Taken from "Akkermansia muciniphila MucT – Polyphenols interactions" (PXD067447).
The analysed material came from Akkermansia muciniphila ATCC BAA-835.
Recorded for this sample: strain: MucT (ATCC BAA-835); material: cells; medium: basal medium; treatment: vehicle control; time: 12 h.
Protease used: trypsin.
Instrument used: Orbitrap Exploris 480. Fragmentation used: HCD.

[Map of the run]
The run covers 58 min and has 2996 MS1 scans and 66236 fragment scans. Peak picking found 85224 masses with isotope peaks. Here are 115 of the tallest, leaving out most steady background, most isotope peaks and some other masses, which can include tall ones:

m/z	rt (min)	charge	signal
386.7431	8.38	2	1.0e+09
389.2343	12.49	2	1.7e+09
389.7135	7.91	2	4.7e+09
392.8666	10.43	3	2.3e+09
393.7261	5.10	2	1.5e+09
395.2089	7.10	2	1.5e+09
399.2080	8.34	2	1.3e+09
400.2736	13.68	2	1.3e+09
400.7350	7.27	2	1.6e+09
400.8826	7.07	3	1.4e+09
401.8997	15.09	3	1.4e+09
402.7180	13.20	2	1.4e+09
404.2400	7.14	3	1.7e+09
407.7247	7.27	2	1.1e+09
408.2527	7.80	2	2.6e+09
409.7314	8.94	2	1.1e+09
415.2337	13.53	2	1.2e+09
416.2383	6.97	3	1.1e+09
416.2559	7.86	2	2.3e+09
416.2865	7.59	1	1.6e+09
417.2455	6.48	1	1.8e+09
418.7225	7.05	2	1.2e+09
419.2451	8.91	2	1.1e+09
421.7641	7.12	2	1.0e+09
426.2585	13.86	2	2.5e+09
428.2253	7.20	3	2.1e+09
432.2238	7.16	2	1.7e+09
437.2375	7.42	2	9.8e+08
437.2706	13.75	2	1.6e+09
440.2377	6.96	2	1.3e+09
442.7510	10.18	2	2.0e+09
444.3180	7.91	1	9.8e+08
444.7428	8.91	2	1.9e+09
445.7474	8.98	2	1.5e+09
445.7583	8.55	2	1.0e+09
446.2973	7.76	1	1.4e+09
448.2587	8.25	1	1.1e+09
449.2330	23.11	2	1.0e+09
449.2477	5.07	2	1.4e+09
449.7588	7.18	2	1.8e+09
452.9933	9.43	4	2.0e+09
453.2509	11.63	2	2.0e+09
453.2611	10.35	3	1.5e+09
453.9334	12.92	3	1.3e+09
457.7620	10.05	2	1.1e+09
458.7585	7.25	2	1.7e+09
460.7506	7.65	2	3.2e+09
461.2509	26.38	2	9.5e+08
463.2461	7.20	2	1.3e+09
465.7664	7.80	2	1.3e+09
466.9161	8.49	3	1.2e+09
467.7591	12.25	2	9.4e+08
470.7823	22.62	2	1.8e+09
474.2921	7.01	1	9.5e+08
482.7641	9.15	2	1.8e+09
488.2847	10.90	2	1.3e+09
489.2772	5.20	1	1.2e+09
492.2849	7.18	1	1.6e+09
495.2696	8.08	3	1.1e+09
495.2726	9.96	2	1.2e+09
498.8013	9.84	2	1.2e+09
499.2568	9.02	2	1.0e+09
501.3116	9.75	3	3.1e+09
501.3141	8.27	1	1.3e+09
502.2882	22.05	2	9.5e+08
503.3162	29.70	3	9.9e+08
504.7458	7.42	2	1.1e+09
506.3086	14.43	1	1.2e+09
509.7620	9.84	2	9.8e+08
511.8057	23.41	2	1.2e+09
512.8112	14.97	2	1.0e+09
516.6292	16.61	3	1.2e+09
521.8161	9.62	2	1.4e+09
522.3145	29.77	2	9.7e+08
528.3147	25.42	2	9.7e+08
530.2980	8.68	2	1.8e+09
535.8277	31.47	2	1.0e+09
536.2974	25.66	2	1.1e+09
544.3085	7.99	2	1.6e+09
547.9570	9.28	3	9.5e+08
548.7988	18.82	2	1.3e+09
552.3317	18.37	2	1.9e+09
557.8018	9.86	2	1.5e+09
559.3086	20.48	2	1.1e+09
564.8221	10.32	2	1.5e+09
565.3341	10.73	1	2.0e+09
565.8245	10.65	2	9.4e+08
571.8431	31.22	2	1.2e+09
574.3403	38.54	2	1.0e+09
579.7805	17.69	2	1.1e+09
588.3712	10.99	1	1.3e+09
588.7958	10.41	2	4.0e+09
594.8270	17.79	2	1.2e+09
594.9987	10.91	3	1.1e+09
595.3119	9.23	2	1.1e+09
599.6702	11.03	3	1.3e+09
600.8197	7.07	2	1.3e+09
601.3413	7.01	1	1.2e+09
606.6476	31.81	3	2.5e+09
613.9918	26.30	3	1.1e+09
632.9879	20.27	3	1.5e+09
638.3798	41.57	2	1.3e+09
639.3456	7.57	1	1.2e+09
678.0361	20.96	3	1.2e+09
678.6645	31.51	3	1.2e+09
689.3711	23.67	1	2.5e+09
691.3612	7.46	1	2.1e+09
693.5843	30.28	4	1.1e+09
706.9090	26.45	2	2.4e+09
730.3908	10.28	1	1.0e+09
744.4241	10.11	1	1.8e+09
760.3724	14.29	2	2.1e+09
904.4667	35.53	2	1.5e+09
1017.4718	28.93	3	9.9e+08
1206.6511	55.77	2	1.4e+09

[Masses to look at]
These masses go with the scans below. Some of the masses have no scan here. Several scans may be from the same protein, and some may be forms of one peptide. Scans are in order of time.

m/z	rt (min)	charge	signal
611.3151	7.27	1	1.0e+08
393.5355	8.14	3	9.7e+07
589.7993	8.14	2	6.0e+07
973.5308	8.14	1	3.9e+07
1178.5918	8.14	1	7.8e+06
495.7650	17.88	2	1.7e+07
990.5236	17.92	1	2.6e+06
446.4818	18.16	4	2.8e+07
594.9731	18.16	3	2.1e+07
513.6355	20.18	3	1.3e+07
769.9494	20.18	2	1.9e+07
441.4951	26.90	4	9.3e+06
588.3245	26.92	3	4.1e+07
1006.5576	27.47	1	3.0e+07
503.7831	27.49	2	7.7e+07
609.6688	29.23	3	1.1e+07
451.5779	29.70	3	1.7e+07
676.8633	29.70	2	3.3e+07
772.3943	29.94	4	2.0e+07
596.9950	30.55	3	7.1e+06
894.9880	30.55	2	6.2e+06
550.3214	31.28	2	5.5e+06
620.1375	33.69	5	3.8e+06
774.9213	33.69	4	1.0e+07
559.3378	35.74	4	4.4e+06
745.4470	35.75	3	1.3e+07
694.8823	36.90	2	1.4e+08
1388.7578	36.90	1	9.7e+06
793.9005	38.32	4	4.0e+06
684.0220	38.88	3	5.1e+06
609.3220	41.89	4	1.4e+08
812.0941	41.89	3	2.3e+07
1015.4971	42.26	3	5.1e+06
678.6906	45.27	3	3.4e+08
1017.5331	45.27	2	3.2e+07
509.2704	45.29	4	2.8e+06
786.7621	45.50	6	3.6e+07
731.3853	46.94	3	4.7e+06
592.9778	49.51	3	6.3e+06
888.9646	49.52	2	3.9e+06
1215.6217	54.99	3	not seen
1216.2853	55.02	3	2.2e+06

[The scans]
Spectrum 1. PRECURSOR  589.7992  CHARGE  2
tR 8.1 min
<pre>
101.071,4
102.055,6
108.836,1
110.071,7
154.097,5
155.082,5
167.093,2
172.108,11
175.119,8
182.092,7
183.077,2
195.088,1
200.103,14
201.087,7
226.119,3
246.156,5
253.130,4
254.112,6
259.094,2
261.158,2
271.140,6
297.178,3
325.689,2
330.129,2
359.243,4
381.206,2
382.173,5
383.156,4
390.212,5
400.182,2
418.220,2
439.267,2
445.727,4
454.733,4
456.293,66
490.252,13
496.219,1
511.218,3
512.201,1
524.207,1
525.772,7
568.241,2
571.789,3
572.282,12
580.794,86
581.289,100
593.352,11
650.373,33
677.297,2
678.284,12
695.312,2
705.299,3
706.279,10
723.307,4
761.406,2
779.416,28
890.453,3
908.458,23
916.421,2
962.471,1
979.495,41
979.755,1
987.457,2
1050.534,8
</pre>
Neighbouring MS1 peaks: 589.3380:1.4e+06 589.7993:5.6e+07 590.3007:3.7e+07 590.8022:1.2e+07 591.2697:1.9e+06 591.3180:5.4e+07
Match: QAAEEGHPLAR (prob. 0.99)
Assignments: 581.289 (prec-NH3++), 580.794 (prec-H2O++), 456.293 (y4), 979.495 (y9), 650.373 (y6), 779.416 (y7), 908.458 (y8), 200.103 (b2), 490.252 (y9++), 172.108 (a2), 593.352 (y5), 706.279 (b7-NH3), 175.119 (y1), 1050.534 (y10), 110.071 (imm H), 182.092 (b2-H2O), 525.772 (y10++), 201.087 (int(AE)), 271.140 (b3), 102.055 (imm E), 254.112 (b3-NH3), 246.156 (y2), 390.212 (y7++), 382.173 (b4-H2O), 383.156 (b4-NH3), 445.727 (y8-H2O++), 359.243 (y3), 723.307 (b7), 454.733 (y8++), 253.130 (b3-H2O), 101.071 (a1), 297.178 (y5++), 511.218 (b5-H2O), 890.453 (y8-H2O), 705.299 (b7-H2O), 439.267 (y4-NH3), 167.093 (int(GH-CO)), 259.094 (int(EE)), 695.312 (a7), 916.421 (b9-NH3), 325.689 (y6++), 761.406 (y7-H2O), 568.241 (b6-H2O), 330.129 (int(AEE)), 400.182 (b4), 183.077 (b2-NH3), 381.206 (y7-H2O++), 987.457 (b10-NH3), 962.471 (y9-NH3), 195.088 (int(GH)), 512.201 (b5-NH3)

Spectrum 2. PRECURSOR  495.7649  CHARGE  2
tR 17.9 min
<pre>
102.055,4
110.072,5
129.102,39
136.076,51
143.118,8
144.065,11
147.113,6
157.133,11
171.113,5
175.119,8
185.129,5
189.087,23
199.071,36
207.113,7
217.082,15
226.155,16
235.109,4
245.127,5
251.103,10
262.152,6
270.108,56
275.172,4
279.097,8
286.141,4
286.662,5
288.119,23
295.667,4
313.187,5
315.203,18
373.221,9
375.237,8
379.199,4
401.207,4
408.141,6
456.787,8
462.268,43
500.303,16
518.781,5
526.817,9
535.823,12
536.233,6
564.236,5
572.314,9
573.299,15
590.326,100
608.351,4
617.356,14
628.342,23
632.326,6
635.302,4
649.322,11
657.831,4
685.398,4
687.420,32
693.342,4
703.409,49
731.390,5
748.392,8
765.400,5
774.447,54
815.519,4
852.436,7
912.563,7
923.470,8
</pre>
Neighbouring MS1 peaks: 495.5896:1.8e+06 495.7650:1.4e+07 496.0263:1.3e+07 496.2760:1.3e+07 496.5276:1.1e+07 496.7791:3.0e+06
Match: DTAIQSLSR (prob. 0.99)
Assignments: 590.326 (y5), 270.108 (b3-H2O), 774.447 (y7), 703.409 (y6), 462.268 (y4), 199.071 (b2-H2O), 189.087 (a2), 288.119 (b3), 217.082 (b2), 573.299 (y5-NH3), 157.133 (int(AI-CO)), 572.314 (y5-H2O), 175.119 (y1), 375.237 (y3), 262.152 (y2), 185.129 (int(AI)), 313.187 (int(AIQ)), 286.662 (y5-H2O++), 245.127 (y2-NH3), 401.207 (b4), 685.398 (y6-H2O), 295.667 (y5++)
Likely also present: IKDYEVYASPKPFKPAK [z=4] - 147.113 (y1), 315.203 (y3), 649.322 (b5), 687.420 (y6), 748.392 (b6), 815.519 (y7), 912.563 (y8)

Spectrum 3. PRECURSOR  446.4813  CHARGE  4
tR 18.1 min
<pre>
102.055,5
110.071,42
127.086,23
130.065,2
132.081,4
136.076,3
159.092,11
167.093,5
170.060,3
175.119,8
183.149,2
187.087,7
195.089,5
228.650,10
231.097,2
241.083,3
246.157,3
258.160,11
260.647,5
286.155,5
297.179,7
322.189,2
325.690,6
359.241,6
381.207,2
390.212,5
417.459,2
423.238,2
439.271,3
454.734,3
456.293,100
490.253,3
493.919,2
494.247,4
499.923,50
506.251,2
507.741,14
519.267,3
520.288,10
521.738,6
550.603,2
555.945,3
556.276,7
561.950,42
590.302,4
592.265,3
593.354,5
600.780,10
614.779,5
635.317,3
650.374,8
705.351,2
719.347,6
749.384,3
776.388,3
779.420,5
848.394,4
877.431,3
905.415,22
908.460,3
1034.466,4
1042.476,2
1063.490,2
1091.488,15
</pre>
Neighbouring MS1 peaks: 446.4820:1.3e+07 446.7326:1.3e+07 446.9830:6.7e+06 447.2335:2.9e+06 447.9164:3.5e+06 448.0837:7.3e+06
Against scan 1, this peptide measures about 604.31 Da heavier. Shared peaks include scan 1's y5++, y6, y6++, y7, y7++, y8, y8++ and y9++.
Match: VWYRQAAEEGHPLAR (prob. 0.99)
Assignments: 456.293 (y4), 499.923 (y13+++), 110.071 (imm H), 561.950 (y14+++), 159.092 (imm W), 258.160 (a2), 228.650 (y4++), 650.374 (y6), 175.119 (y1), 297.179 (y5++), 325.690 (y6++), 359.241 (y3), 593.354 (y5), 286.155 (b2), 102.055 (imm E), 779.420 (y7), 167.093 (int(GH-CO)), 390.212 (y7++), 195.089 (int(GH)), 439.271 (y4-NH3), 246.157 (y2), 490.253 (y9++), 908.460 (y8), 454.734 (y8++), 519.267 (int(YRQA)), 749.384 (y13++), 136.076 (imm Y), 381.207 (y7-H2O++), 506.251 (int(WYR))

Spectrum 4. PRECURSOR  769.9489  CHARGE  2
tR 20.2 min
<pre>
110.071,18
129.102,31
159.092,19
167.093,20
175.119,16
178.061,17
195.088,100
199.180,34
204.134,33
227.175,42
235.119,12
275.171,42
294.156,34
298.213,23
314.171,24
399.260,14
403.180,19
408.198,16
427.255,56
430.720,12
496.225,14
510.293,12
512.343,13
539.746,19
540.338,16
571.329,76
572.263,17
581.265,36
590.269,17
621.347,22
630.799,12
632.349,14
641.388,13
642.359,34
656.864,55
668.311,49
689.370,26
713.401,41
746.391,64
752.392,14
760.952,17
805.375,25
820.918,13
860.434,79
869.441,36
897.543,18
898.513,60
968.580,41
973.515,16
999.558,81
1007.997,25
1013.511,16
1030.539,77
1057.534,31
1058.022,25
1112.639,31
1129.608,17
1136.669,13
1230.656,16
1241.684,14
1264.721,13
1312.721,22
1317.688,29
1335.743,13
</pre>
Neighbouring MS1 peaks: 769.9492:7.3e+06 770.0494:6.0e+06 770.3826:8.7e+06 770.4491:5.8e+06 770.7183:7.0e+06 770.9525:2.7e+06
Match: LLAELTKGAAPAQAGK (prob. 0.99)
Assignments: 999.558 (y11), 898.513 (y10), 427.255 (b4), 656.864 (y14++), 275.171 (y3), 227.175 (b2), 713.401 (y8), 968.580 (b10), 642.359 (y7), 199.180 (a2), 204.134 (y2), 1112.639 (y12), 129.102 (y1-H2O), 314.171 (int(LAE)), 298.213 (b3), 621.347 (y13++), 1312.721 (y14), 897.543 (b9), 540.338 (b5), 1241.684 (y13), 399.260 (a4), 512.343 (a5), 641.388 (b6), 1136.669 (b12), 1264.721 (b13)
Likely also present: GHVNYPHWSTVGLNGGGGGTGKR [z=3] - 175.119 (y1), 195.088 (b2), 294.156 (b3), 408.198 (b4), 632.349 (y7), 668.311 (b6), 689.370 (y8), 746.391 (y9), 805.375 (b7), 860.434 (y10), 973.515 (y11), 1030.539 (y12), 1129.608 (y13), 1230.656 (y14), 1317.688 (y15)

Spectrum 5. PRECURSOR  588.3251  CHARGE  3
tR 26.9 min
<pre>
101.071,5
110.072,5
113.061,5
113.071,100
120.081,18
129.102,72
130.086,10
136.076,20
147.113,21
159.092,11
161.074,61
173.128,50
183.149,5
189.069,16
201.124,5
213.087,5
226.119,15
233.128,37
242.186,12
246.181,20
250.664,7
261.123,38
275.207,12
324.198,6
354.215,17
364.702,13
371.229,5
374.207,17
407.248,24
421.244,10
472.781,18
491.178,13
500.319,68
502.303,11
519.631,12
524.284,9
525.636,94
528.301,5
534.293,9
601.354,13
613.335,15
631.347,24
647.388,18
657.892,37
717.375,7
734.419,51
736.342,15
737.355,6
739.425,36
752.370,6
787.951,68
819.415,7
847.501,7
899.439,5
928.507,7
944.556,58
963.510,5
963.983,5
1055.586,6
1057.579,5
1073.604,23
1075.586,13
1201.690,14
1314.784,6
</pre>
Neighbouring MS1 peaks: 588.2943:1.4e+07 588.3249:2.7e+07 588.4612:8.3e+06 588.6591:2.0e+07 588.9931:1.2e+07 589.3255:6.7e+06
Match: GMPYLKEPLSFPQKK (prob. 0.99)
Assignments: 525.636 (y13+++), 129.102 (y1-H2O), 500.319 (y4), 787.951 (y13++), 161.074 (a2), 944.556 (y8), 734.419 (y6), 173.128 (int(LS-CO)), 261.123 (int(PY)), 657.892 (y11++), 233.128 (int(PY-CO)), 739.425 (y12++), 631.347 (int(PYLKE)), 1073.604 (y9), 147.113 (y1), 136.076 (imm Y), 472.781 (y8++), 120.081 (imm F), 647.388 (y5), 354.215 (int(PQK)), 374.207 (int(PYL)), 189.069 (b2), 226.119 (int(PQ)), 1201.690 (y10), 601.354 (y10++), 275.207 (y2), 242.186 (int(LK)), 502.303 (int(PYLK)), 130.086 (y1-NH3), 534.293 (int(YLKE)), 250.664 (y4++), 847.501 (y7), 819.415 (b7), 1314.784 (y11), 1055.586 (y9-H2O), 324.198 (y5++), 371.229 (int(LKE)), 101.071 (imm Q), 201.124 (int(LS)), 528.301 (y9-H2O++), 899.439 (b8-NH3)

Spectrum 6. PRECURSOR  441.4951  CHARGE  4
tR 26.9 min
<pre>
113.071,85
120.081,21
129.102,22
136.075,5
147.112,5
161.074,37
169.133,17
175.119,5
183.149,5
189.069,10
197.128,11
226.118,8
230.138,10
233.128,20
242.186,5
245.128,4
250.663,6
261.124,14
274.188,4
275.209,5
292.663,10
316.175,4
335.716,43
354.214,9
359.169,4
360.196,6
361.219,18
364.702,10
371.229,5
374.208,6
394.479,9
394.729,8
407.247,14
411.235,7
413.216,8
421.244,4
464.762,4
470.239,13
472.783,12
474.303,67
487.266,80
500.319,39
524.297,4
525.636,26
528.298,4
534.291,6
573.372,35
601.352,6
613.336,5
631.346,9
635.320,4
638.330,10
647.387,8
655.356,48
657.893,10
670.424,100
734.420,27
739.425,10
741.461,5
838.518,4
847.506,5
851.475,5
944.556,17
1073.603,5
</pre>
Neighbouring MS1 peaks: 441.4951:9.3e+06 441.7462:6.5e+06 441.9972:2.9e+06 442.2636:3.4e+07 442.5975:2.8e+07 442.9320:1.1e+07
Same neutral mass as scan 5, in a different charge state and at about the same time. The peaks in common include that scan's y7, y8, y8++, y9, y10++, y11++, y12++ and y13+++.
Match: GMPYLKEPLSFPQKK (prob. 0.99)
Assignments: 500.319 (y4), 161.074 (a2), 734.420 (y6), 525.636 (y13+++), 129.102 (y1-H2O), 120.081 (imm F), 944.556 (y8), 472.783 (y8++), 739.425 (y12++), 657.893 (y11++), 189.069 (b2), 394.479 (y13++++), 631.346 (int(PYLKE)), 354.214 (int(PQK)), 394.729 (y13++++ isotope), 647.387 (y5), 601.352 (y10++), 374.208 (int(PYL)), 250.663 (y4++), 534.291 (int(YLKE)), 136.075 (imm Y), 275.209 (y2), 147.112 (y1), 371.229 (int(LKE)), 1073.603 (y9), 847.506 (y7), 528.298 (y9-H2O++)
Likely also present: KNPFPAPVLSVR [z=3] - 175.119 (y1), 274.188 (y2), 361.219 (y3), 474.303 (y4), 487.266 (b4), 573.372 (y5), 655.356 (b6), 670.424 (y6), 741.461 (y7), 838.518 (y8), 851.475 (b8)

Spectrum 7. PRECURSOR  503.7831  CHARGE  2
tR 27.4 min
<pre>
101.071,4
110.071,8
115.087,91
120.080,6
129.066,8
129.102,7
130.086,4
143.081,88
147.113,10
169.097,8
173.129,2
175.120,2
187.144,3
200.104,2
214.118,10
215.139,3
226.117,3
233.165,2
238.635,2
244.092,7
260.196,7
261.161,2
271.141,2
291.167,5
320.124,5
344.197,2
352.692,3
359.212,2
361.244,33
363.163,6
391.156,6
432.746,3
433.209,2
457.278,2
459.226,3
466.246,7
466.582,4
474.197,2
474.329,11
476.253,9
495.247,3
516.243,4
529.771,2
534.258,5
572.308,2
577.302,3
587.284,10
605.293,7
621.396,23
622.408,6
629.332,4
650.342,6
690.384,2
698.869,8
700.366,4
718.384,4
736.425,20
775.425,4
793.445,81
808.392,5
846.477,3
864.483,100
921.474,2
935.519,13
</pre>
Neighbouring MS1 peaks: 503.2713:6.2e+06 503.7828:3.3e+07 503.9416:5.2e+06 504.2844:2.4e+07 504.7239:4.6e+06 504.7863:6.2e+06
Match: AAAGDFITLK (prob. 0.99)
Assignments: 864.483 (y8), 115.087 (a2), 143.081 (b2), 793.445 (y7), 361.244 (y3), 621.396 (y5), 736.425 (y6), 935.519 (y9), 474.329 (y4), 214.118 (b3), 147.113 (y1), 129.066 (int(AG)), 129.102 (y1-H2O), 244.092 (int(AGD)), 260.196 (y2), 120.080 (imm F), 320.124 (int(GDF)), 101.071 (int(AG-CO)), 130.086 (y1-NH3), 432.746 (y8++), 846.477 (y8-H2O), 187.144 (int(IT-CO)), 215.139 (int(IT)), 433.209 (int(GDFI)), 200.104 (int(AAG)), 261.161 (int(FI)), 271.141 (b4), 233.165 (int(FI-CO))

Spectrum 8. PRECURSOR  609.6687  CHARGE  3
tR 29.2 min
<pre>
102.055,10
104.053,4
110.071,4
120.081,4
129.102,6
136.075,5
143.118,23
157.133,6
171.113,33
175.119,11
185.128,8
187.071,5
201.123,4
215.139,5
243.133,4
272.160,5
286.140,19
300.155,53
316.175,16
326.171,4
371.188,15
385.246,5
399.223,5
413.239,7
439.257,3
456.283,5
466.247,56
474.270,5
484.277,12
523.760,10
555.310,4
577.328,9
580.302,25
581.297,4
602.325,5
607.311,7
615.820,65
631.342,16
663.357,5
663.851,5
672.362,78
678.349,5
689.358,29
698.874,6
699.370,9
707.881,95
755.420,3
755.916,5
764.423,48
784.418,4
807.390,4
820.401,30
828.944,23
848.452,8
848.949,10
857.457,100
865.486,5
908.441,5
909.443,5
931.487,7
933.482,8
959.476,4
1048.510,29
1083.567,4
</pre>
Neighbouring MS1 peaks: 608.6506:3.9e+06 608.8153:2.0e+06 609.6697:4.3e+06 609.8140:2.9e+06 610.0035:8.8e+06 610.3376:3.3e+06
Match: IGELALALDGKDGRGWR (prob. 0.99)
Assignments: 857.457 (y16++), 707.881 (y13++), 672.362 (y12++), 615.820 (y11++), 466.247 (y8++), 300.155 (b3), 764.423 (y14++), 171.113 (b2), 580.302 (y10++), 143.118 (a2), 828.944 (y15++), 286.140 (int(LDG)), 631.342 (y5), 316.175 (y5++), 484.277 (b5), 175.119 (y1), 102.055 (imm E), 523.760 (y9++), 848.949 (y16-NH3++), 699.370 (y13-NH3++), 185.128 (int(LA)), 848.452 (y16-H2O++), 413.239 (b4), 931.487 (y8), 607.311 (y11-NH3++), 698.874 (y13-H2O++), 157.133 (int(LA-CO)), 663.851 (y12-NH3++), 385.246 (a4), 456.283 (a5), 272.160 (a3), 215.139 (int(EL-CO)), 755.916 (y14-NH3++), 663.357 (y12-H2O++), 187.071 (int(GE)), 243.133 (int(EL)), 755.420 (y14-H2O++)

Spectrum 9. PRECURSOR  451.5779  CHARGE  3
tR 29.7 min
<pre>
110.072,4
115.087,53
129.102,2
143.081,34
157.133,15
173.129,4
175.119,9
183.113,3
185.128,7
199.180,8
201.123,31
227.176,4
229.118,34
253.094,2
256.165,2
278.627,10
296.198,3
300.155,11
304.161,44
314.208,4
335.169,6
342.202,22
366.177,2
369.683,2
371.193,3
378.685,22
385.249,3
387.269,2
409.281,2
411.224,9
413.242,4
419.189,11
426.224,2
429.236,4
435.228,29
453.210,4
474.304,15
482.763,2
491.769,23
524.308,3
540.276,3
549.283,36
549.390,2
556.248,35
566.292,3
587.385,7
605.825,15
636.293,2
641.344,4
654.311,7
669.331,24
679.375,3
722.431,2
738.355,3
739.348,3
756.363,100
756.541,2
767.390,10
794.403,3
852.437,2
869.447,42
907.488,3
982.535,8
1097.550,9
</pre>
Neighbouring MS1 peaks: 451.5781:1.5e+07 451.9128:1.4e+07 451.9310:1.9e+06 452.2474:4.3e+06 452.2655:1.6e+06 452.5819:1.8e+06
Match: AALDLLSLHDER (prob. 0.99)
Assignments: 756.363 (y6), 115.087 (a2), 304.161 (y2), 869.447 (y7), 549.283 (y9++), 556.248 (y4), 229.118 (int(LD)), 143.081 (b2), 201.123 (int(LS)), 435.228 (y7++), 669.331 (y5), 491.769 (y8++), 378.685 (y6++), 342.202 (int(LDL)), 605.825 (y10++), 157.133 (int(AL-CO)), 419.189 (y3), 300.155 (int(ALD)), 278.627 (y4++), 1097.550 (y9), 175.119 (y1), 982.535 (y8), 199.180 (int(LL-CO)), 185.128 (int(AL)), 335.169 (y5++), 429.236 (int(DLLS)), 314.208 (int(LLS)), 110.072 (imm H), 413.242 (int(ALDL)), 173.129 (int(LS-CO)), 227.176 (int(LL)), 453.210 (int(SLHD)), 641.344 (y11++), 371.193 (b4), 296.198 (int(LLS-H2O)), 183.113 (int(LS-H2O)), 540.276 (y9-H2O++), 738.355 (y6-H2O), 426.224 (y7-H2O++), 253.094 (int(HD)), 482.763 (y8-H2O++), 256.165 (b3), 369.683 (y6-H2O++), 366.177 (int(LHD))

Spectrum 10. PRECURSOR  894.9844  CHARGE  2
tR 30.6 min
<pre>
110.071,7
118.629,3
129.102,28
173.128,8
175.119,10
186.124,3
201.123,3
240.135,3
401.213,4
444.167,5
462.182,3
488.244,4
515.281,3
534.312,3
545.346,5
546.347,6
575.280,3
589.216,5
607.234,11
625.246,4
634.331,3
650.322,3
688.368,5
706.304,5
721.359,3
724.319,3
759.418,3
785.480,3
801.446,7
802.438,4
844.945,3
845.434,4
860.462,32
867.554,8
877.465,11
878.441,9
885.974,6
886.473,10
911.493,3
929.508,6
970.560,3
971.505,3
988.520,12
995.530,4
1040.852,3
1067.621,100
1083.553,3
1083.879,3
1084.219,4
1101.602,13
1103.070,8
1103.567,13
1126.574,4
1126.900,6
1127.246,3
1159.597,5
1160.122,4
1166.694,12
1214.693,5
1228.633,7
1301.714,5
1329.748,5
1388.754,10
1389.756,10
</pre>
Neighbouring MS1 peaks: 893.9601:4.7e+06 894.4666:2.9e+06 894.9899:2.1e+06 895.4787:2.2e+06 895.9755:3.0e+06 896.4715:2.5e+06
Match: TGGGKSSLLQPLFEQAR (prob. 0.99)
Assignments: 860.462 (y7), 1101.602 (y9), 988.520 (y8), 1389.756 (y12 isotope), 886.473 (prec-NH3++), 175.119 (y1), 1388.754 (y12), 801.446 (b9), 885.974 (prec-H2O++), 929.508 (b10), 1301.714 (y11), 1214.693 (y10), 688.368 (b8), 401.213 (b5), 488.244 (b6), 575.280 (b7), 650.322 (y5), 911.493 (b10-H2O), 971.505 (y8-NH3)
Likely also present: SSDATYVPGGAPSIVTLR [z=2] - 462.182 (b5), 625.246 (b6), 724.319 (b7), 970.560 (y10), 1067.621 (y11), 1166.694 (y12), 1329.748 (y13)

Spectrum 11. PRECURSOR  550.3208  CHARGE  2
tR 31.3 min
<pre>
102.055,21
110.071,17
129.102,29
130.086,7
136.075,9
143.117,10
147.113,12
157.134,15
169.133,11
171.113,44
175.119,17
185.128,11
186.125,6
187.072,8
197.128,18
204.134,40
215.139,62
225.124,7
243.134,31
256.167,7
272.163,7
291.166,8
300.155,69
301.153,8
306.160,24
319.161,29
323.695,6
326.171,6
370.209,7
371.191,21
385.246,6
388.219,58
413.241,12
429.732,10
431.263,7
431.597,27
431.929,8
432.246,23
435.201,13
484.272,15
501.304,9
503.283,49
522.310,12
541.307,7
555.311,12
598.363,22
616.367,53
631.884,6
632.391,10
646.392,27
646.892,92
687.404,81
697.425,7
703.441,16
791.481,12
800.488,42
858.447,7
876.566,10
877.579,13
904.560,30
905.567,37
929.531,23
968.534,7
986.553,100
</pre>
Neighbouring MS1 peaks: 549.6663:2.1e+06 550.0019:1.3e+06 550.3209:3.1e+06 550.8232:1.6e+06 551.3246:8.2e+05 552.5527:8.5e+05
Relative to scan 8, this peptide measures about 727.36 Da lighter. Shared peaks include that scan's b2, b3, b4 and b5. Shifted by that mass: that scan's y8 to 204.134 (y2 here).
Match: IGELALALDGK (prob. 0.99)
Assignments: 986.553 (y10), 687.404 (y7), 300.155 (b3), 616.367 (y6), 503.283 (y5), 171.113 (b2), 800.488 (y8), 204.134 (y2), 319.161 (y3), 129.102 (y1-H2O), 929.531 (y9), 432.246 (y4), 371.191 (int(GELA)), 102.055 (imm E), 157.134 (int(LA-CO)), 484.272 (b5), 413.241 (b4), 147.113 (y1), 185.128 (int(LA)), 143.117 (a2), 187.072 (int(GE)), 301.153 (y3-H2O), 968.534 (y10-H2O), 130.086 (y1-NH3), 256.167 (int(ALA)), 272.163 (a3), 385.246 (a4), 186.125 (y2-H2O)
Likely also present: EIIPVERIPVLPSGK [z=3] - 243.134 (b2), 291.166 (y3), 388.219 (y4), 501.304 (y5), 697.425 (y7)

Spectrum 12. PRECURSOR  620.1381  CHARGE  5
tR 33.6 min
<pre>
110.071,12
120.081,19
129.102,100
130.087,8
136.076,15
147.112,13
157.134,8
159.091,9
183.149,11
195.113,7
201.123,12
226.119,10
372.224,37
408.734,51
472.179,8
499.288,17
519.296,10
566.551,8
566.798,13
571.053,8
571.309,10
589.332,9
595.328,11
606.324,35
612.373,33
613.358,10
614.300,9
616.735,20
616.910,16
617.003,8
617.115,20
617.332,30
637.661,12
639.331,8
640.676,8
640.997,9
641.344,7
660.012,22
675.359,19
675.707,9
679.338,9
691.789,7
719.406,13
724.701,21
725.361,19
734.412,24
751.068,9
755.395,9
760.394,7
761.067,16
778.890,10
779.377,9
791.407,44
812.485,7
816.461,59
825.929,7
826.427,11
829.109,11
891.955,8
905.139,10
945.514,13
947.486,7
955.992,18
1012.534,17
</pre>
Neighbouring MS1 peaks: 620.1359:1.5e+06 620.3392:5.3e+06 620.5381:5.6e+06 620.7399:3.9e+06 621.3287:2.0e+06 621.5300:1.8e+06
Match: KAALDLLSLHDERGMPYLKEPLSFPQK (prob. 0.99)
Assignments: 129.102 (y1-H2O), 816.461 (y7), 408.734 (y7++), 791.407 (y20+++), 372.224 (y3), 606.324 (y5), 612.373 (b6), 724.701 (y18+++), 616.735 (prec-NH3^5), 675.359 (b18+++), 120.081 (imm F), 955.992 (b17++), 499.288 (b5), 1012.534 (b18++), 761.067 (b20+++), 136.076 (imm Y), 719.406 (y6), 147.112 (y1), 201.123 (int(LS)), 110.071 (imm H), 637.661 (b17+++), 826.427 (b15++ isotope), 905.139 (y23+++), 519.296 (y4), 226.119 (int(PQ)), 589.332 (b11++), 640.676 (y16+++), 130.087 (y1-NH3), 947.486 (b17-NH3++), 825.929 (b15++), 812.485 (b8)

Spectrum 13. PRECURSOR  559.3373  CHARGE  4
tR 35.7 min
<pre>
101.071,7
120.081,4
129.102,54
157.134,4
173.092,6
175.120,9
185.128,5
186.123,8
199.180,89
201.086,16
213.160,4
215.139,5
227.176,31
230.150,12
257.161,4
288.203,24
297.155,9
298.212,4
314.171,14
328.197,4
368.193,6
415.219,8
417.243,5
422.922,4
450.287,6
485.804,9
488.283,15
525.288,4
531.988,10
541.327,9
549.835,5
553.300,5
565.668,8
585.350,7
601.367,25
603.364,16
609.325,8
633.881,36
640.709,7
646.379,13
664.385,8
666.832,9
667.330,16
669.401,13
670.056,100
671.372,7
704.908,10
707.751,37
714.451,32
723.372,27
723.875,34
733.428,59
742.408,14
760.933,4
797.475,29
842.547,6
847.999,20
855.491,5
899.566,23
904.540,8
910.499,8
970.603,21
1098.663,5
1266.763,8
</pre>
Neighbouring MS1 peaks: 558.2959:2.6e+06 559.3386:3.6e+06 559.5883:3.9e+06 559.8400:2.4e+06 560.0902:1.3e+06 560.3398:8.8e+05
Against scan 4, the neutral mass is about 695.44 Da heavier. Shared peaks include scan 4's b2 and b3. Moved by the same mass: scan 4's y2 to 899.566 (y8 here), y3 to 970.603 (y9 here).
Match: LLAELTKGAAPAQAGKLLAELR (prob. 0.99)
Assignments: 670.056 (y20+++), 199.180 (a2), 733.428 (y15++), 707.751 (y21+++), 633.881 (y12++), 714.451 (y6), 227.176 (b2), 797.475 (y16++), 601.367 (y5), 288.203 (y2), 899.566 (y8), 970.603 (y9), 847.999 (y17++), 603.364 (y18+++), 201.086 (int(AE)), 488.283 (y4), 314.171 (int(LAE)), 646.379 (y19+++), 669.401 (y13++), 230.150 (int(TK)), 531.988 (y16+++), 297.155 (int(PAQ)), 175.120 (y1), 485.804 (y9++), 541.327 (y10-NH3++), 565.668 (y17+++), 1266.763 (y12), 415.219 (int(AELT)), 186.123 (int(KG)), 904.540 (y18++), 101.071 (imm Q), 585.350 (y11++), 450.287 (y8++), 368.193 (int(APAQ)), 173.092 (int(AE-CO)), 842.547 (y7), 215.139 (int(LT)), 185.128 (int(LA)), 549.835 (y10++), 417.243 (y3), 1098.663 (y10), 422.922 (y12+++), 298.212 (b3), 157.134 (int(LA-CO)), 257.161 (int(KGA)), 328.197 (int(KGAA))

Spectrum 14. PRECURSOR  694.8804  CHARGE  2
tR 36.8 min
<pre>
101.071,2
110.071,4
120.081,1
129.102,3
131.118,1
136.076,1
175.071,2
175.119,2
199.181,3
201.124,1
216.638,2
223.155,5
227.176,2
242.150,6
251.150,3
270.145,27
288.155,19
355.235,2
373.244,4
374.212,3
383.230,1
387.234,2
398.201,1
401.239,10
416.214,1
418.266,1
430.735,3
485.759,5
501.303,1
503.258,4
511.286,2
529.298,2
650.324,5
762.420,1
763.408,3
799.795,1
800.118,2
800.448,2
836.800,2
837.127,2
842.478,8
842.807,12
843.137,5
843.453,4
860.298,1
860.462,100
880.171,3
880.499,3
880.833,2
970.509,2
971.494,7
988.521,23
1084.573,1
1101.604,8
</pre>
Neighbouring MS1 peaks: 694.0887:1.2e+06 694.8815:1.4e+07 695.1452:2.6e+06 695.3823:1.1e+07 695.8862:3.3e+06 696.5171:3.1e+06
Against scan 10, this peptide measures about 400.21 Da lighter. Recurring here: that scan's y1, y5, y7, y8 and y9. Shifted by that mass: scan 10's b7 to 175.071 (b2 here), b8 to 288.155 (b3 here), b9 to 401.239 (b4 here), b10 to 529.298 (b5 here).
Match: SSLLQPLFEQAR (prob. 0.99)
Assignments: 860.462 (y7), 270.145 (b3-H2O), 988.521 (y8), 288.155 (b3), 401.239 (b4), 1101.604 (y9), 971.494 (y8-NH3), 242.150 (int(LQ)), 650.324 (y5), 485.759 (y8-H2O++), 503.258 (y4), 373.244 (a4), 763.408 (y6), 374.212 (y3), 430.735 (y7++), 199.181 (int(LL-CO)), 227.176 (int(LL)), 101.071 (imm Q), 355.235 (int(LLQ)), 970.509 (y8-H2O), 175.071 (b2), 175.119 (y1), 529.298 (b5), 511.286 (b5-H2O), 383.230 (b4-H2O), 501.303 (a5), 1084.573 (y9-NH3), 201.124 (int(SL)), 120.081 (imm F)

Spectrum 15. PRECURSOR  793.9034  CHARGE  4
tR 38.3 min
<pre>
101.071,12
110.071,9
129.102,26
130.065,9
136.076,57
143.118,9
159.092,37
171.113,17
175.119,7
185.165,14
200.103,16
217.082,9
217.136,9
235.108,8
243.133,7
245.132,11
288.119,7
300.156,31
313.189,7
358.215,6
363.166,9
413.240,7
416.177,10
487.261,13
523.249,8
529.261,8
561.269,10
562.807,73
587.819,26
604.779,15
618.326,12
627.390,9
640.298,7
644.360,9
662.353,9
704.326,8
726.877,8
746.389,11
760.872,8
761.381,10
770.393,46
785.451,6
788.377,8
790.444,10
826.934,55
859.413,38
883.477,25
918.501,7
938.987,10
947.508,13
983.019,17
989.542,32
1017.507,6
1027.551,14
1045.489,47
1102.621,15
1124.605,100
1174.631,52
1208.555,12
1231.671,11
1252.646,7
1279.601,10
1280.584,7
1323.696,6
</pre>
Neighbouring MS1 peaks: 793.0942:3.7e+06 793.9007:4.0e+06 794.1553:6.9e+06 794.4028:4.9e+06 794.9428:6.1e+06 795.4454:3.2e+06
Match: KLGSNNACAWYAQLISEAQPPQEQELRK (prob. 0.90)
Assignments: 1124.605 (y9), 562.807 (y9++), 136.076 (imm Y), 826.934 (y14++), 1045.489 (b10), 770.393 (y13++), 859.413 (b9), 159.092 (imm W), 129.102 (y1-H2O), 883.477 (y15++), 171.113 (int(LG)), 983.019 (y17++), 200.103 (int(AQ)), 604.779 (b11++), 1027.551 (y8), 947.508 (y16++), 101.071 (imm Q), 618.326 (y10-NH3++), 1208.555 (b11), 1279.601 (b12), 938.987 (y16-NH3++), 416.177 (int(SEAQ)), 761.381 (y13-H2O++), 662.353 (y11++), 363.166 (int(YAQ)), 143.118 (int(LG-CO)), 217.082 (int(SE)), 760.872 (b14++), 726.877 (y12++), 788.377 (b8), 235.108 (int(YA)), 704.326 (b13++), 523.249 (b10++), 288.119 (int(SEA)), 313.189 (int(AQL)), 1252.646 (y10), 243.133 (int(EL)), 640.298 (b12++), 1323.696 (y11)

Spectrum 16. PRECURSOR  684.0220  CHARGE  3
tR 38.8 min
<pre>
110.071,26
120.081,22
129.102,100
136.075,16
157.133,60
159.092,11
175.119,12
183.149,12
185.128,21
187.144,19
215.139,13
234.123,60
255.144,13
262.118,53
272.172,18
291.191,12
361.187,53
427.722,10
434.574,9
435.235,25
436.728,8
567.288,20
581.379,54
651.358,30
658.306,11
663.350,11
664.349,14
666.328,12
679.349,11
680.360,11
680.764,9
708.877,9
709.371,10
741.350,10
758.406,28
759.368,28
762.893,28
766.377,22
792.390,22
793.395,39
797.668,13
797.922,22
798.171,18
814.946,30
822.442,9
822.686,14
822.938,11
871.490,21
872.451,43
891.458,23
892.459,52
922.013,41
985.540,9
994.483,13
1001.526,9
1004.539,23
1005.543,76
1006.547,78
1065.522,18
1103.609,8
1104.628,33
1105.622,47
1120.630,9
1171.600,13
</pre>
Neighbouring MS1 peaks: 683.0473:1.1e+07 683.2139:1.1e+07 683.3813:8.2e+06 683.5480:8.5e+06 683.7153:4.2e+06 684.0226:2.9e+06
Match: SRGDLETLLADLSAGM[Oxidation]KEK (prob. 0.90)
Assignments: 129.102 (y1-H2O), 872.451 (b8), 759.368 (b7), 766.377 (y7), 1065.522 (y10), 1171.600 (b11), 994.483 (y9), 658.306 (b6), 679.349 (y6), 741.350 (b7-H2O), 427.722 (b8-H2O++), 985.540 (b9), 1001.526 (y10-CH4SO), 436.728 (b8++)
Likely also present: NFVLVELDYPR [z=2] - 175.119 (y1), 262.118 (b2), 272.172 (y2), 361.187 (b3), 435.235 (y3), 663.350 (y5), 792.390 (y6), 891.458 (y7), 1004.539 (y8), 1103.609 (y9)

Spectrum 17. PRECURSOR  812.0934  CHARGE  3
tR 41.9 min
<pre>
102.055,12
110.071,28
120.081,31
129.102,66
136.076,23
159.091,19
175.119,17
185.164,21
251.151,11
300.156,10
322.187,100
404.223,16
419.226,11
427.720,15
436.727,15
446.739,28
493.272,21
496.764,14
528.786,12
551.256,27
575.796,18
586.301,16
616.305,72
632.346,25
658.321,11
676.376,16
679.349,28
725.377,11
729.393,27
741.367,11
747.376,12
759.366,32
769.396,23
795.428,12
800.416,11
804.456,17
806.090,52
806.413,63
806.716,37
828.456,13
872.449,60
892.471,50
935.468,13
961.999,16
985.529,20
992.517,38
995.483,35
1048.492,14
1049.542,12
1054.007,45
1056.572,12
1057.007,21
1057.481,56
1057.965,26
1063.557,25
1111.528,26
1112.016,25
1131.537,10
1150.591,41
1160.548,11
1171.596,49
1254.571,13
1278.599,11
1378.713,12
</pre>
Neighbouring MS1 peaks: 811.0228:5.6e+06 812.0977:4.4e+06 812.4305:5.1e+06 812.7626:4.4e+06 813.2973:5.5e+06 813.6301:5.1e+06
Against scan 16, the neutral mass is about 384.21 Da heavier. Shared peaks include that scan's b6, b7, b8, b8++, b9 and b11. Moved by the same mass: that scan's y6 to 1063.557 (y11 here), y7 to 1150.591 (y12 here), y9 to 1378.713 (y14 here).
Match: SRGDLETLLADLSAGMKEKTGGGK (prob. 0.99)
Assignments: 129.102 (y1-H2O), 806.413 (prec-NH3+++), 872.449 (b8), 806.090 (prec-H2O+++), 1171.596 (b11), 1150.591 (y12), 992.517 (y10), 759.366 (b7), 1063.557 (y11), 632.346 (y13++), 493.272 (b9++), 985.529 (b9), 575.796 (y12++), 804.456 (y8), 586.301 (b11++), 676.376 (y7), 427.720 (b8-H2O++), 436.727 (b8++), 496.764 (y10++), 935.468 (b18-H2O++), 1378.713 (y14), 1056.572 (b10), 528.786 (b10++), 102.055 (imm E), 419.226 (y5), 725.377 (y15++), 658.321 (b6), 741.367 (b7-H2O), 300.156 (int(LAD))

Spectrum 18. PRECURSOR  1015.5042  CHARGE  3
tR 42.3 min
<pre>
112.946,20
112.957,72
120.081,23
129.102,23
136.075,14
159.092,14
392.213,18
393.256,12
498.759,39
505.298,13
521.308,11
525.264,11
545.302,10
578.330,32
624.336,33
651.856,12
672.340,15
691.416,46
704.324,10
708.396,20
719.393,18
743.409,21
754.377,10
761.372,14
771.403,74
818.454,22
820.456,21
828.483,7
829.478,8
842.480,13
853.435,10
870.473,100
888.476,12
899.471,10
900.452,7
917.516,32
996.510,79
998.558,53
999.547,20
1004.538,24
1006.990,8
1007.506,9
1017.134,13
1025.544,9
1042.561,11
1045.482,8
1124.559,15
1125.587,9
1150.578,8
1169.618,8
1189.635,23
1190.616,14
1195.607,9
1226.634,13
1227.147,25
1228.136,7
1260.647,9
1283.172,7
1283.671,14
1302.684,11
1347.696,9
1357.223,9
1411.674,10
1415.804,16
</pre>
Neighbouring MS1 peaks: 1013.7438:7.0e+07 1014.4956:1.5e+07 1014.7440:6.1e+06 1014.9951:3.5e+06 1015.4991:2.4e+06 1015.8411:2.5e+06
Relative to scan 15, this peptide measures about 128.09 Da lighter. Shared peaks include that scan's b10 and b13++. Moved by the same mass, divided by the ion's charge: scan 15's y8 to 899.471 (y7 here), y9 to 996.510 (y8 here), y9++ to 498.759 (y8++ here), y10 to 1124.559 (y9 here), y11 to 1195.607 (y10 here).
Match: KLGSNNACAWYAQLISEAQPPQEQELR (prob. 0.90)
Assignments: 996.510 (y8), 498.759 (y8++), 1124.559 (y9), 159.092 (imm W), 136.075 (imm Y), 899.471 (y7), 545.302 (y4), 704.324 (b13++), 754.377 (y13-NH3++), 1411.674 (y12), 1195.607 (y10), 1045.482 (b10)
Likely also present: LLKEFRVEASELPAEGAKDPGVDLFSAGQWVDVIGTSK [z=4] - 392.213 (y4), 505.298 (y5), 719.393 (y7), 818.454 (y8), 1004.538 (y9), 1260.647 (y12)

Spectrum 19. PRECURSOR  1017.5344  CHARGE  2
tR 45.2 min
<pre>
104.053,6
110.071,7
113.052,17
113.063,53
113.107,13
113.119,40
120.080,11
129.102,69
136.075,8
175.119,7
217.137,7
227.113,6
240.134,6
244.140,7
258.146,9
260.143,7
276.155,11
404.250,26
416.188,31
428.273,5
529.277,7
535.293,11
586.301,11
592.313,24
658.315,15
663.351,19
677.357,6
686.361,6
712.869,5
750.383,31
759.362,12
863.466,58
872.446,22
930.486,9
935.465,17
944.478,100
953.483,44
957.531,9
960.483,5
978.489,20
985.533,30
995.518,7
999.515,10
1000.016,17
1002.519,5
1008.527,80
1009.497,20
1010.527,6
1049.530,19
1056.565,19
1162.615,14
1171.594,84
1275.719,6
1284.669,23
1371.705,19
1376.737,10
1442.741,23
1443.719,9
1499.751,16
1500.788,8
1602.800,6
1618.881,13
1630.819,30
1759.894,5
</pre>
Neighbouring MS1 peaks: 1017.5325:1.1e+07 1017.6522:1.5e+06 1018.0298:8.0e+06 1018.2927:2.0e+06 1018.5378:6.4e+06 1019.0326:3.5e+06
Against scan 16, the neutral mass is about 15.99 Da lighter. The peaks in common include that scan's b6, b7, b8, b9 and b11. Shifted by that mass: that scan's y6 to 663.351, y7 to 750.383, y9 to 978.489, y10 to 1049.530.
Match: SRGDLETLLADLSAGMKEK (prob. 0.99)
Assignments: 944.478 (b18++), 1171.594 (b11), 1008.527 (prec-H2O++), 129.102 (y1-H2O), 863.466 (y8), 416.188 (b4), 750.383 (y7), 1630.819 (b16), 985.533 (b9), 404.250 (y3), 592.313 (y5), 1284.669 (b12), 1442.741 (b14), 872.446 (b8), 978.489 (y9), 1056.565 (b10), 1371.705 (b13), 1049.530 (y10), 663.351 (y6), 935.465 (b18-H2O++), 1499.751 (b15), 658.315 (b6), 1162.615 (y11), 1618.881 (y15), 759.362 (b7), 276.155 (y2), 535.293 (y4), 586.301 (b11++), 1376.737 (y13), 957.531 (a9), 258.146 (y2-H2O), 260.143 (int(MK)), 244.140 (b2), 529.277 (b5), 104.053 (imm M), 686.361 (b13++), 227.113 (b2-NH3), 677.357 (b13-H2O++), 712.869 (b14-H2O++), 960.483 (y9-H2O)

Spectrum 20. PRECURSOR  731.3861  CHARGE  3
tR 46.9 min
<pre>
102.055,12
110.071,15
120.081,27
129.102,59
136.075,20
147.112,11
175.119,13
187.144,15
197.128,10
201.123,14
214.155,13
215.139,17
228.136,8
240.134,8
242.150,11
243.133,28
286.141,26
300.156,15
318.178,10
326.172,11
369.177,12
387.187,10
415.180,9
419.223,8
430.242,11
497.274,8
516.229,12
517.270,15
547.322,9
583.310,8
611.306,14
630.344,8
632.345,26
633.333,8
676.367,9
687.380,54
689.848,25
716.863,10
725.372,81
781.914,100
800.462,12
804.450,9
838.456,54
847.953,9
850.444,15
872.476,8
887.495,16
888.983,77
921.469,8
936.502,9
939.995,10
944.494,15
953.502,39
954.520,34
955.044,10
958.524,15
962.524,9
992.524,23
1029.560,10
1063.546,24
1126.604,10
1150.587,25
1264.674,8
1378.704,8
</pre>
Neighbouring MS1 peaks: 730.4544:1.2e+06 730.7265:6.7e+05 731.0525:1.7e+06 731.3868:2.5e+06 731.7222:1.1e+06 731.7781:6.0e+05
Match: GDLETLLADLSAGMKEKTGGGK picked at isotope +1 (prob. 0.99)
Assignments: 781.914 (y16++), 725.372 (y15++), 888.983 (y18++), 129.102 (y1-H2O), 838.456 (y17++), 953.502 (y19++), 243.133 (int(LE)), 632.345 (y13++), 286.141 (b3), 689.848 (y14++), 1150.587 (y12), 1063.546 (y11), 992.524 (y10), 215.139 (int(TL)), 300.156 (int(LAD)), 187.144 (int(TL-CO)), 944.494 (y19-H2O++), 611.306 (b6-H2O), 201.123 (int(LS)), 516.229 (b5), 102.055 (imm E), 147.112 (y1), 387.187 (a4), 716.863 (y15-NH3++), 197.128 (int(TL-H2O)), 318.178 (y4), 547.322 (y6), 676.367 (y7), 804.450 (y8), 415.180 (b4), 419.223 (y5), 1378.704 (y14)

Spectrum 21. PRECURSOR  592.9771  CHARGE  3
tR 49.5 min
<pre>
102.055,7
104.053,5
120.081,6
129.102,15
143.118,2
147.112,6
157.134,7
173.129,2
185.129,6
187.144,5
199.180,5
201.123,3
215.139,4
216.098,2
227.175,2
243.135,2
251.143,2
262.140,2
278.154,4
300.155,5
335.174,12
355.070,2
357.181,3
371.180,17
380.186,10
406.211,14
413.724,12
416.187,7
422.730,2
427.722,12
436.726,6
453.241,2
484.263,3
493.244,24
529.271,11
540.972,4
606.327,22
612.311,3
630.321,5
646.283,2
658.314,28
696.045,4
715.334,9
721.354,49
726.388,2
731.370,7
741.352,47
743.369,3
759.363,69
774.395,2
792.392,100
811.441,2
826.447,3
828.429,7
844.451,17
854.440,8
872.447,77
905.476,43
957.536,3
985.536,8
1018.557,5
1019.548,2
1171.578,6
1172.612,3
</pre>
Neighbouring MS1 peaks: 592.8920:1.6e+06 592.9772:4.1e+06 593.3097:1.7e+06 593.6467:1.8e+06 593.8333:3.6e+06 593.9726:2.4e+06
Against scan 19, the neutral mass is about 257.14 Da lighter. Recurring here: scan 19's b4, b5, b6, b7, b8 and b9. Moved by the same mass: that scan's y4 to 278.154 (y2 here), y5 to 335.174 (y3 here), y6 to 406.211 (y4 here), y7 to 493.244 (y5 here), y8 to 606.327 (y6 here).
Match: SRGDLETLLADLSAGMK (prob. 0.99)
Assignments: 792.392 (y8), 872.447 (b8), 759.363 (b7), 721.354 (y7), 741.352 (b7-H2O), 905.476 (y9), 658.314 (b6), 493.244 (y5), 606.327 (y6), 844.451 (a8), 371.180 (b7-H2O++), 129.102 (y1-H2O), 406.211 (y4), 427.722 (b8-H2O++), 335.174 (y3), 529.271 (b5), 380.186 (b7++), 854.440 (b8-H2O), 985.536 (b9), 731.370 (a7), 157.134 (int(LA-CO)), 416.187 (b4), 102.055 (imm E), 436.726 (b8++), 147.112 (y1), 185.129 (int(LA)), 300.155 (int(LAD)), 199.180 (int(LL-CO)), 630.321 (a6), 1018.557 (y10), 187.144 (int(TL-CO)), 104.053 (imm M), 215.139 (int(TL)), 278.154 (y2), 957.536 (a9), 201.123 (int(LS)), 484.263 (b9-H2O++), 173.129 (int(LS-CO)), 227.175 (int(LL)), 453.241 (y9++), 216.098 (int(SAG)), 243.135 (int(LE))

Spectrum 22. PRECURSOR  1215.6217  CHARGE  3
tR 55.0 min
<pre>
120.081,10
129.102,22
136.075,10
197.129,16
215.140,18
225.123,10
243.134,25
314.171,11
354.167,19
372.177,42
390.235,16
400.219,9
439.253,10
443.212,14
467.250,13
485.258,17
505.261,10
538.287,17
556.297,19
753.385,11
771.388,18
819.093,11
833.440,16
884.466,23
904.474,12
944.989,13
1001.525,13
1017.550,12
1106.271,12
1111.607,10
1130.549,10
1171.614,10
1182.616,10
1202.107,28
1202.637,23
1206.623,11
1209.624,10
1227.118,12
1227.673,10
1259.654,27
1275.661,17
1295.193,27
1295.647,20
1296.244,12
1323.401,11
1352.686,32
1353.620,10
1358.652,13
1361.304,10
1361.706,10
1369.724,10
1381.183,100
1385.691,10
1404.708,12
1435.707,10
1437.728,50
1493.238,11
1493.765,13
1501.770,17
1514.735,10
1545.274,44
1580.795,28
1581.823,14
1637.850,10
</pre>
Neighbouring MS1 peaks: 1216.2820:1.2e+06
Match: ELELASQLGDADSSVQLGELWKEELANTLDSVGK (prob. 0.90)
Assignments: 1381.183 (y26++), 1437.728 (y27++), 1545.274 (y29++), 372.177 (b3), 1352.686 (y25++), 1580.795 (y30++), 1202.107 (y22++), 1259.654 (y23++), 243.134 (b2), 884.466 (b8), 129.102 (y1-H2O), 556.297 (b5), 354.167 (b3-H2O), 215.140 (a2), 771.388 (b7), 485.258 (b4), 538.287 (b5-H2O), 1501.770 (y28++), 1275.661 (y12), 390.235 (y4), 833.440 (y8), 443.212 (int(EELA)), 944.989 (y17++), 467.250 (b4-H2O), 1001.525 (y18++), 1017.550 (y10), 904.474 (y9), 314.171 (int(ELA)), 753.385 (b7-H2O), 1493.238 (y28-NH3++), 505.261 (y5), 225.123 (b2-H2O), 1209.624 (prec-H2O+++), 400.219 (int(LASQ))

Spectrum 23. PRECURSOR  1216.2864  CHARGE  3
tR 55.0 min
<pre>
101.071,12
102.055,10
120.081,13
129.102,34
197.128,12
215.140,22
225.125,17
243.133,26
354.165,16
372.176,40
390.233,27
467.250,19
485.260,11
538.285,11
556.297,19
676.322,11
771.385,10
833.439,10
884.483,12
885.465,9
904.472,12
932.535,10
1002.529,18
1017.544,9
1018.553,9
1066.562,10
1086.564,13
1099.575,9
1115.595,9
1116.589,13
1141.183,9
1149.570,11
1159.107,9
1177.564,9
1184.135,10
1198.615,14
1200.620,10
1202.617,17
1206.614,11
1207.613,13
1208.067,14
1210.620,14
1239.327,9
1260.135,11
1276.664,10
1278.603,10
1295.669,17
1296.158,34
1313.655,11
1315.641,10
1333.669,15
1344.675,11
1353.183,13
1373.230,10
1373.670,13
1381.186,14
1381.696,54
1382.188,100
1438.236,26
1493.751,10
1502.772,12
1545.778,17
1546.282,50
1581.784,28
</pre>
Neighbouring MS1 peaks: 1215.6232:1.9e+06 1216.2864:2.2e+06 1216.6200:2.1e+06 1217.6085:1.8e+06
Match: ELELASQLGDADSSVQ[Deamidated]LGELWKEELANTLDSVGK picked at isotope +1 (prob. 0.70); alternatively ELELASQLGDADSSVQLGELWKEELANTLDSVGK picked at isotope +2 (prob. 0.20)
Either deamidation, or the instrument picked a heavier isotope.
Assignments (first sequence): 1382.188 (y26++ isotope), 1381.696 (y26++), 1546.282 (y29++ isotope), 372.176 (b3), 129.102 (y1-H2O), 390.233 (y4), 1438.236 (y27++), 243.133 (b2), 215.140 (a2), 556.297 (b5), 467.250 (b4-H2O), 1202.617 (y22++), 225.125 (b2-H2O), 1545.778 (y29++), 1295.669 (y24++), 354.165 (b3-H2O), 1353.183 (y25++), 884.483 (b8), 101.071 (imm Q), 904.472 (y9), 1260.135 (y23++), 538.285 (b5-H2O), 485.260 (b4), 771.385 (b7), 833.439 (y8), 102.055 (a1), 1493.751 (y28-NH3++), 1115.595 (y20++), 1018.553 (y10 isotope), 1159.107 (y21++), 1177.564 (b22-NH3++), 1017.544 (y10)

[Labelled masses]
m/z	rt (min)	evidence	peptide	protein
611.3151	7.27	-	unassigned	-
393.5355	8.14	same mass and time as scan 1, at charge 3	QAAEEGHPLAR	Sel1 domain protein repeat-containing protein (B2UPU2)
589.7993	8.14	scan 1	QAAEEGHPLAR	Sel1 domain protein repeat-containing protein (B2UPU2)
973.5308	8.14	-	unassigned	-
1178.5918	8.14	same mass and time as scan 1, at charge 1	QAAEEGHPLAR	Sel1 domain protein repeat-containing protein (B2UPU2)
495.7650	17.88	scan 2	DTAIQSLSR	Sel1 domain protein repeat-containing protein (B2UPU2)
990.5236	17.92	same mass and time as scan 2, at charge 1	DTAIQSLSR	Sel1 domain protein repeat-containing protein (B2UPU2)
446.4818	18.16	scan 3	VWYRQAAEEGHPLAR	Sel1 domain protein repeat-containing protein (B2UPU2)
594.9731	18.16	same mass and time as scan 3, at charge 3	VWYRQAAEEGHPLAR	Sel1 domain protein repeat-containing protein (B2UPU2)
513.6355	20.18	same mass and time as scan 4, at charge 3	LLAELTKGAAPAQAGK	Sel1 domain protein repeat-containing protein (B2UPU2)
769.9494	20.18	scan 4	LLAELTKGAAPAQAGK	Sel1 domain protein repeat-containing protein (B2UPU2)
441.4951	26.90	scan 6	GMPYLKEPLSFPQKK	Sel1 domain protein repeat-containing protein (B2UPU2)
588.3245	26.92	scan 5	GMPYLKEPLSFPQKK	Sel1 domain protein repeat-containing protein (B2UPU2)
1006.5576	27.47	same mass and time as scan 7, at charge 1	AAAGDFITLK	Sel1 domain protein repeat-containing protein (B2UPU2)
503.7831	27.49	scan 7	AAAGDFITLK	Sel1 domain protein repeat-containing protein (B2UPU2)
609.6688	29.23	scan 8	IGELALALDGKDGRGWR	Sel1 domain protein repeat-containing protein (B2UPU2)
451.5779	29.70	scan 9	AALDLLSLHDER	Sel1 domain protein repeat-containing protein (B2UPU2)
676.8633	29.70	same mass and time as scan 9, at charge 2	AALDLLSLHDER	Sel1 domain protein repeat-containing protein (B2UPU2)
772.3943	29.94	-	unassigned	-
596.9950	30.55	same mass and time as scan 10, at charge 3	TGGGKSSLLQPLFEQAR	Sel1 domain protein repeat-containing protein (B2UPU2)
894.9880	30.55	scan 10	TGGGKSSLLQPLFEQAR	Sel1 domain protein repeat-containing protein (B2UPU2)
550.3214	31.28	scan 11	IGELALALDGK	Sel1 domain protein repeat-containing protein (B2UPU2)
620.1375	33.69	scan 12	KAALDLLSLHDERGMPYLKEPLSFPQK	Sel1 domain protein repeat-containing protein (B2UPU2)
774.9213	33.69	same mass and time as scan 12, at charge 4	KAALDLLSLHDERGMPYLKEPLSFPQK	Sel1 domain protein repeat-containing protein (B2UPU2)
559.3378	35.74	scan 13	LLAELTKGAAPAQAGKLLAELR	Sel1 domain protein repeat-containing protein (B2UPU2)
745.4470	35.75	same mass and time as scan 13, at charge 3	LLAELTKGAAPAQAGKLLAELR	Sel1 domain protein repeat-containing protein (B2UPU2)
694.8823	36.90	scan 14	SSLLQPLFEQAR	Sel1 domain protein repeat-containing protein (B2UPU2)
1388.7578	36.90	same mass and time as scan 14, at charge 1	SSLLQPLFEQAR	Sel1 domain protein repeat-containing protein (B2UPU2)
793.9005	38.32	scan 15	KLGSNNACAWYAQLISEAQPPQEQELRK	Sel1 domain protein repeat-containing protein (B2UPU2)
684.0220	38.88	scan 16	SRGDLETLLADLSAGM[Oxidation]KEK	Sel1 domain protein repeat-containing protein (B2UPU2)
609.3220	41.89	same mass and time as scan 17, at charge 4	SRGDLETLLADLSAGMKEKTGGGK	Sel1 domain protein repeat-containing protein (B2UPU2)
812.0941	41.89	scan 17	SRGDLETLLADLSAGMKEKTGGGK	Sel1 domain protein repeat-containing protein (B2UPU2)
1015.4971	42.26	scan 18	KLGSNNACAWYAQLISEAQPPQEQELR	Sel1 domain protein repeat-containing protein (B2UPU2)
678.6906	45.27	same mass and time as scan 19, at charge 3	SRGDLETLLADLSAGMKEK	Sel1 domain protein repeat-containing protein (B2UPU2)
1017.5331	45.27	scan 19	SRGDLETLLADLSAGMKEK	Sel1 domain protein repeat-containing protein (B2UPU2)
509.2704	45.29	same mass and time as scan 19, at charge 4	SRGDLETLLADLSAGMKEK	Sel1 domain protein repeat-containing protein (B2UPU2)
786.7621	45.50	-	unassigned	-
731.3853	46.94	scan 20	GDLETLLADLSAGMKEKTGGGK picked at isotope +1	Sel1 domain protein repeat-containing protein (B2UPU2)
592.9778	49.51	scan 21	SRGDLETLLADLSAGMK	Sel1 domain protein repeat-containing protein (B2UPU2)
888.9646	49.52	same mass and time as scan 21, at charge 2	SRGDLETLLADLSAGMK	Sel1 domain protein repeat-containing protein (B2UPU2)
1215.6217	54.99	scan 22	ELELASQLGDADSSVQLGELWKEELANTLDSVGK	Sel1 domain protein repeat-containing protein (B2UPU2)
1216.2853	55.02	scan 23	ELELASQLGDADSSVQ[Deamidated]LGELWKEELANTLDSVGK picked at isotope +1 (uncertain)	Sel1 domain protein repeat-containing protein (B2UPU2)

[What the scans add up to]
- Scans 1, 2, 3, 4, 5, 6, 7, 8, 9, 10, 11, 12, 13, 14, 15, 16, 17, 18, 19, 20, 21, 22 and 23: 20 peptides of Sel1 domain protein repeat-containing protein (Amuc_2163, B2UPU2). These scans cover residues 221-246, 258-370, 383-416, 426-440 and 471-480 of its 920 residues.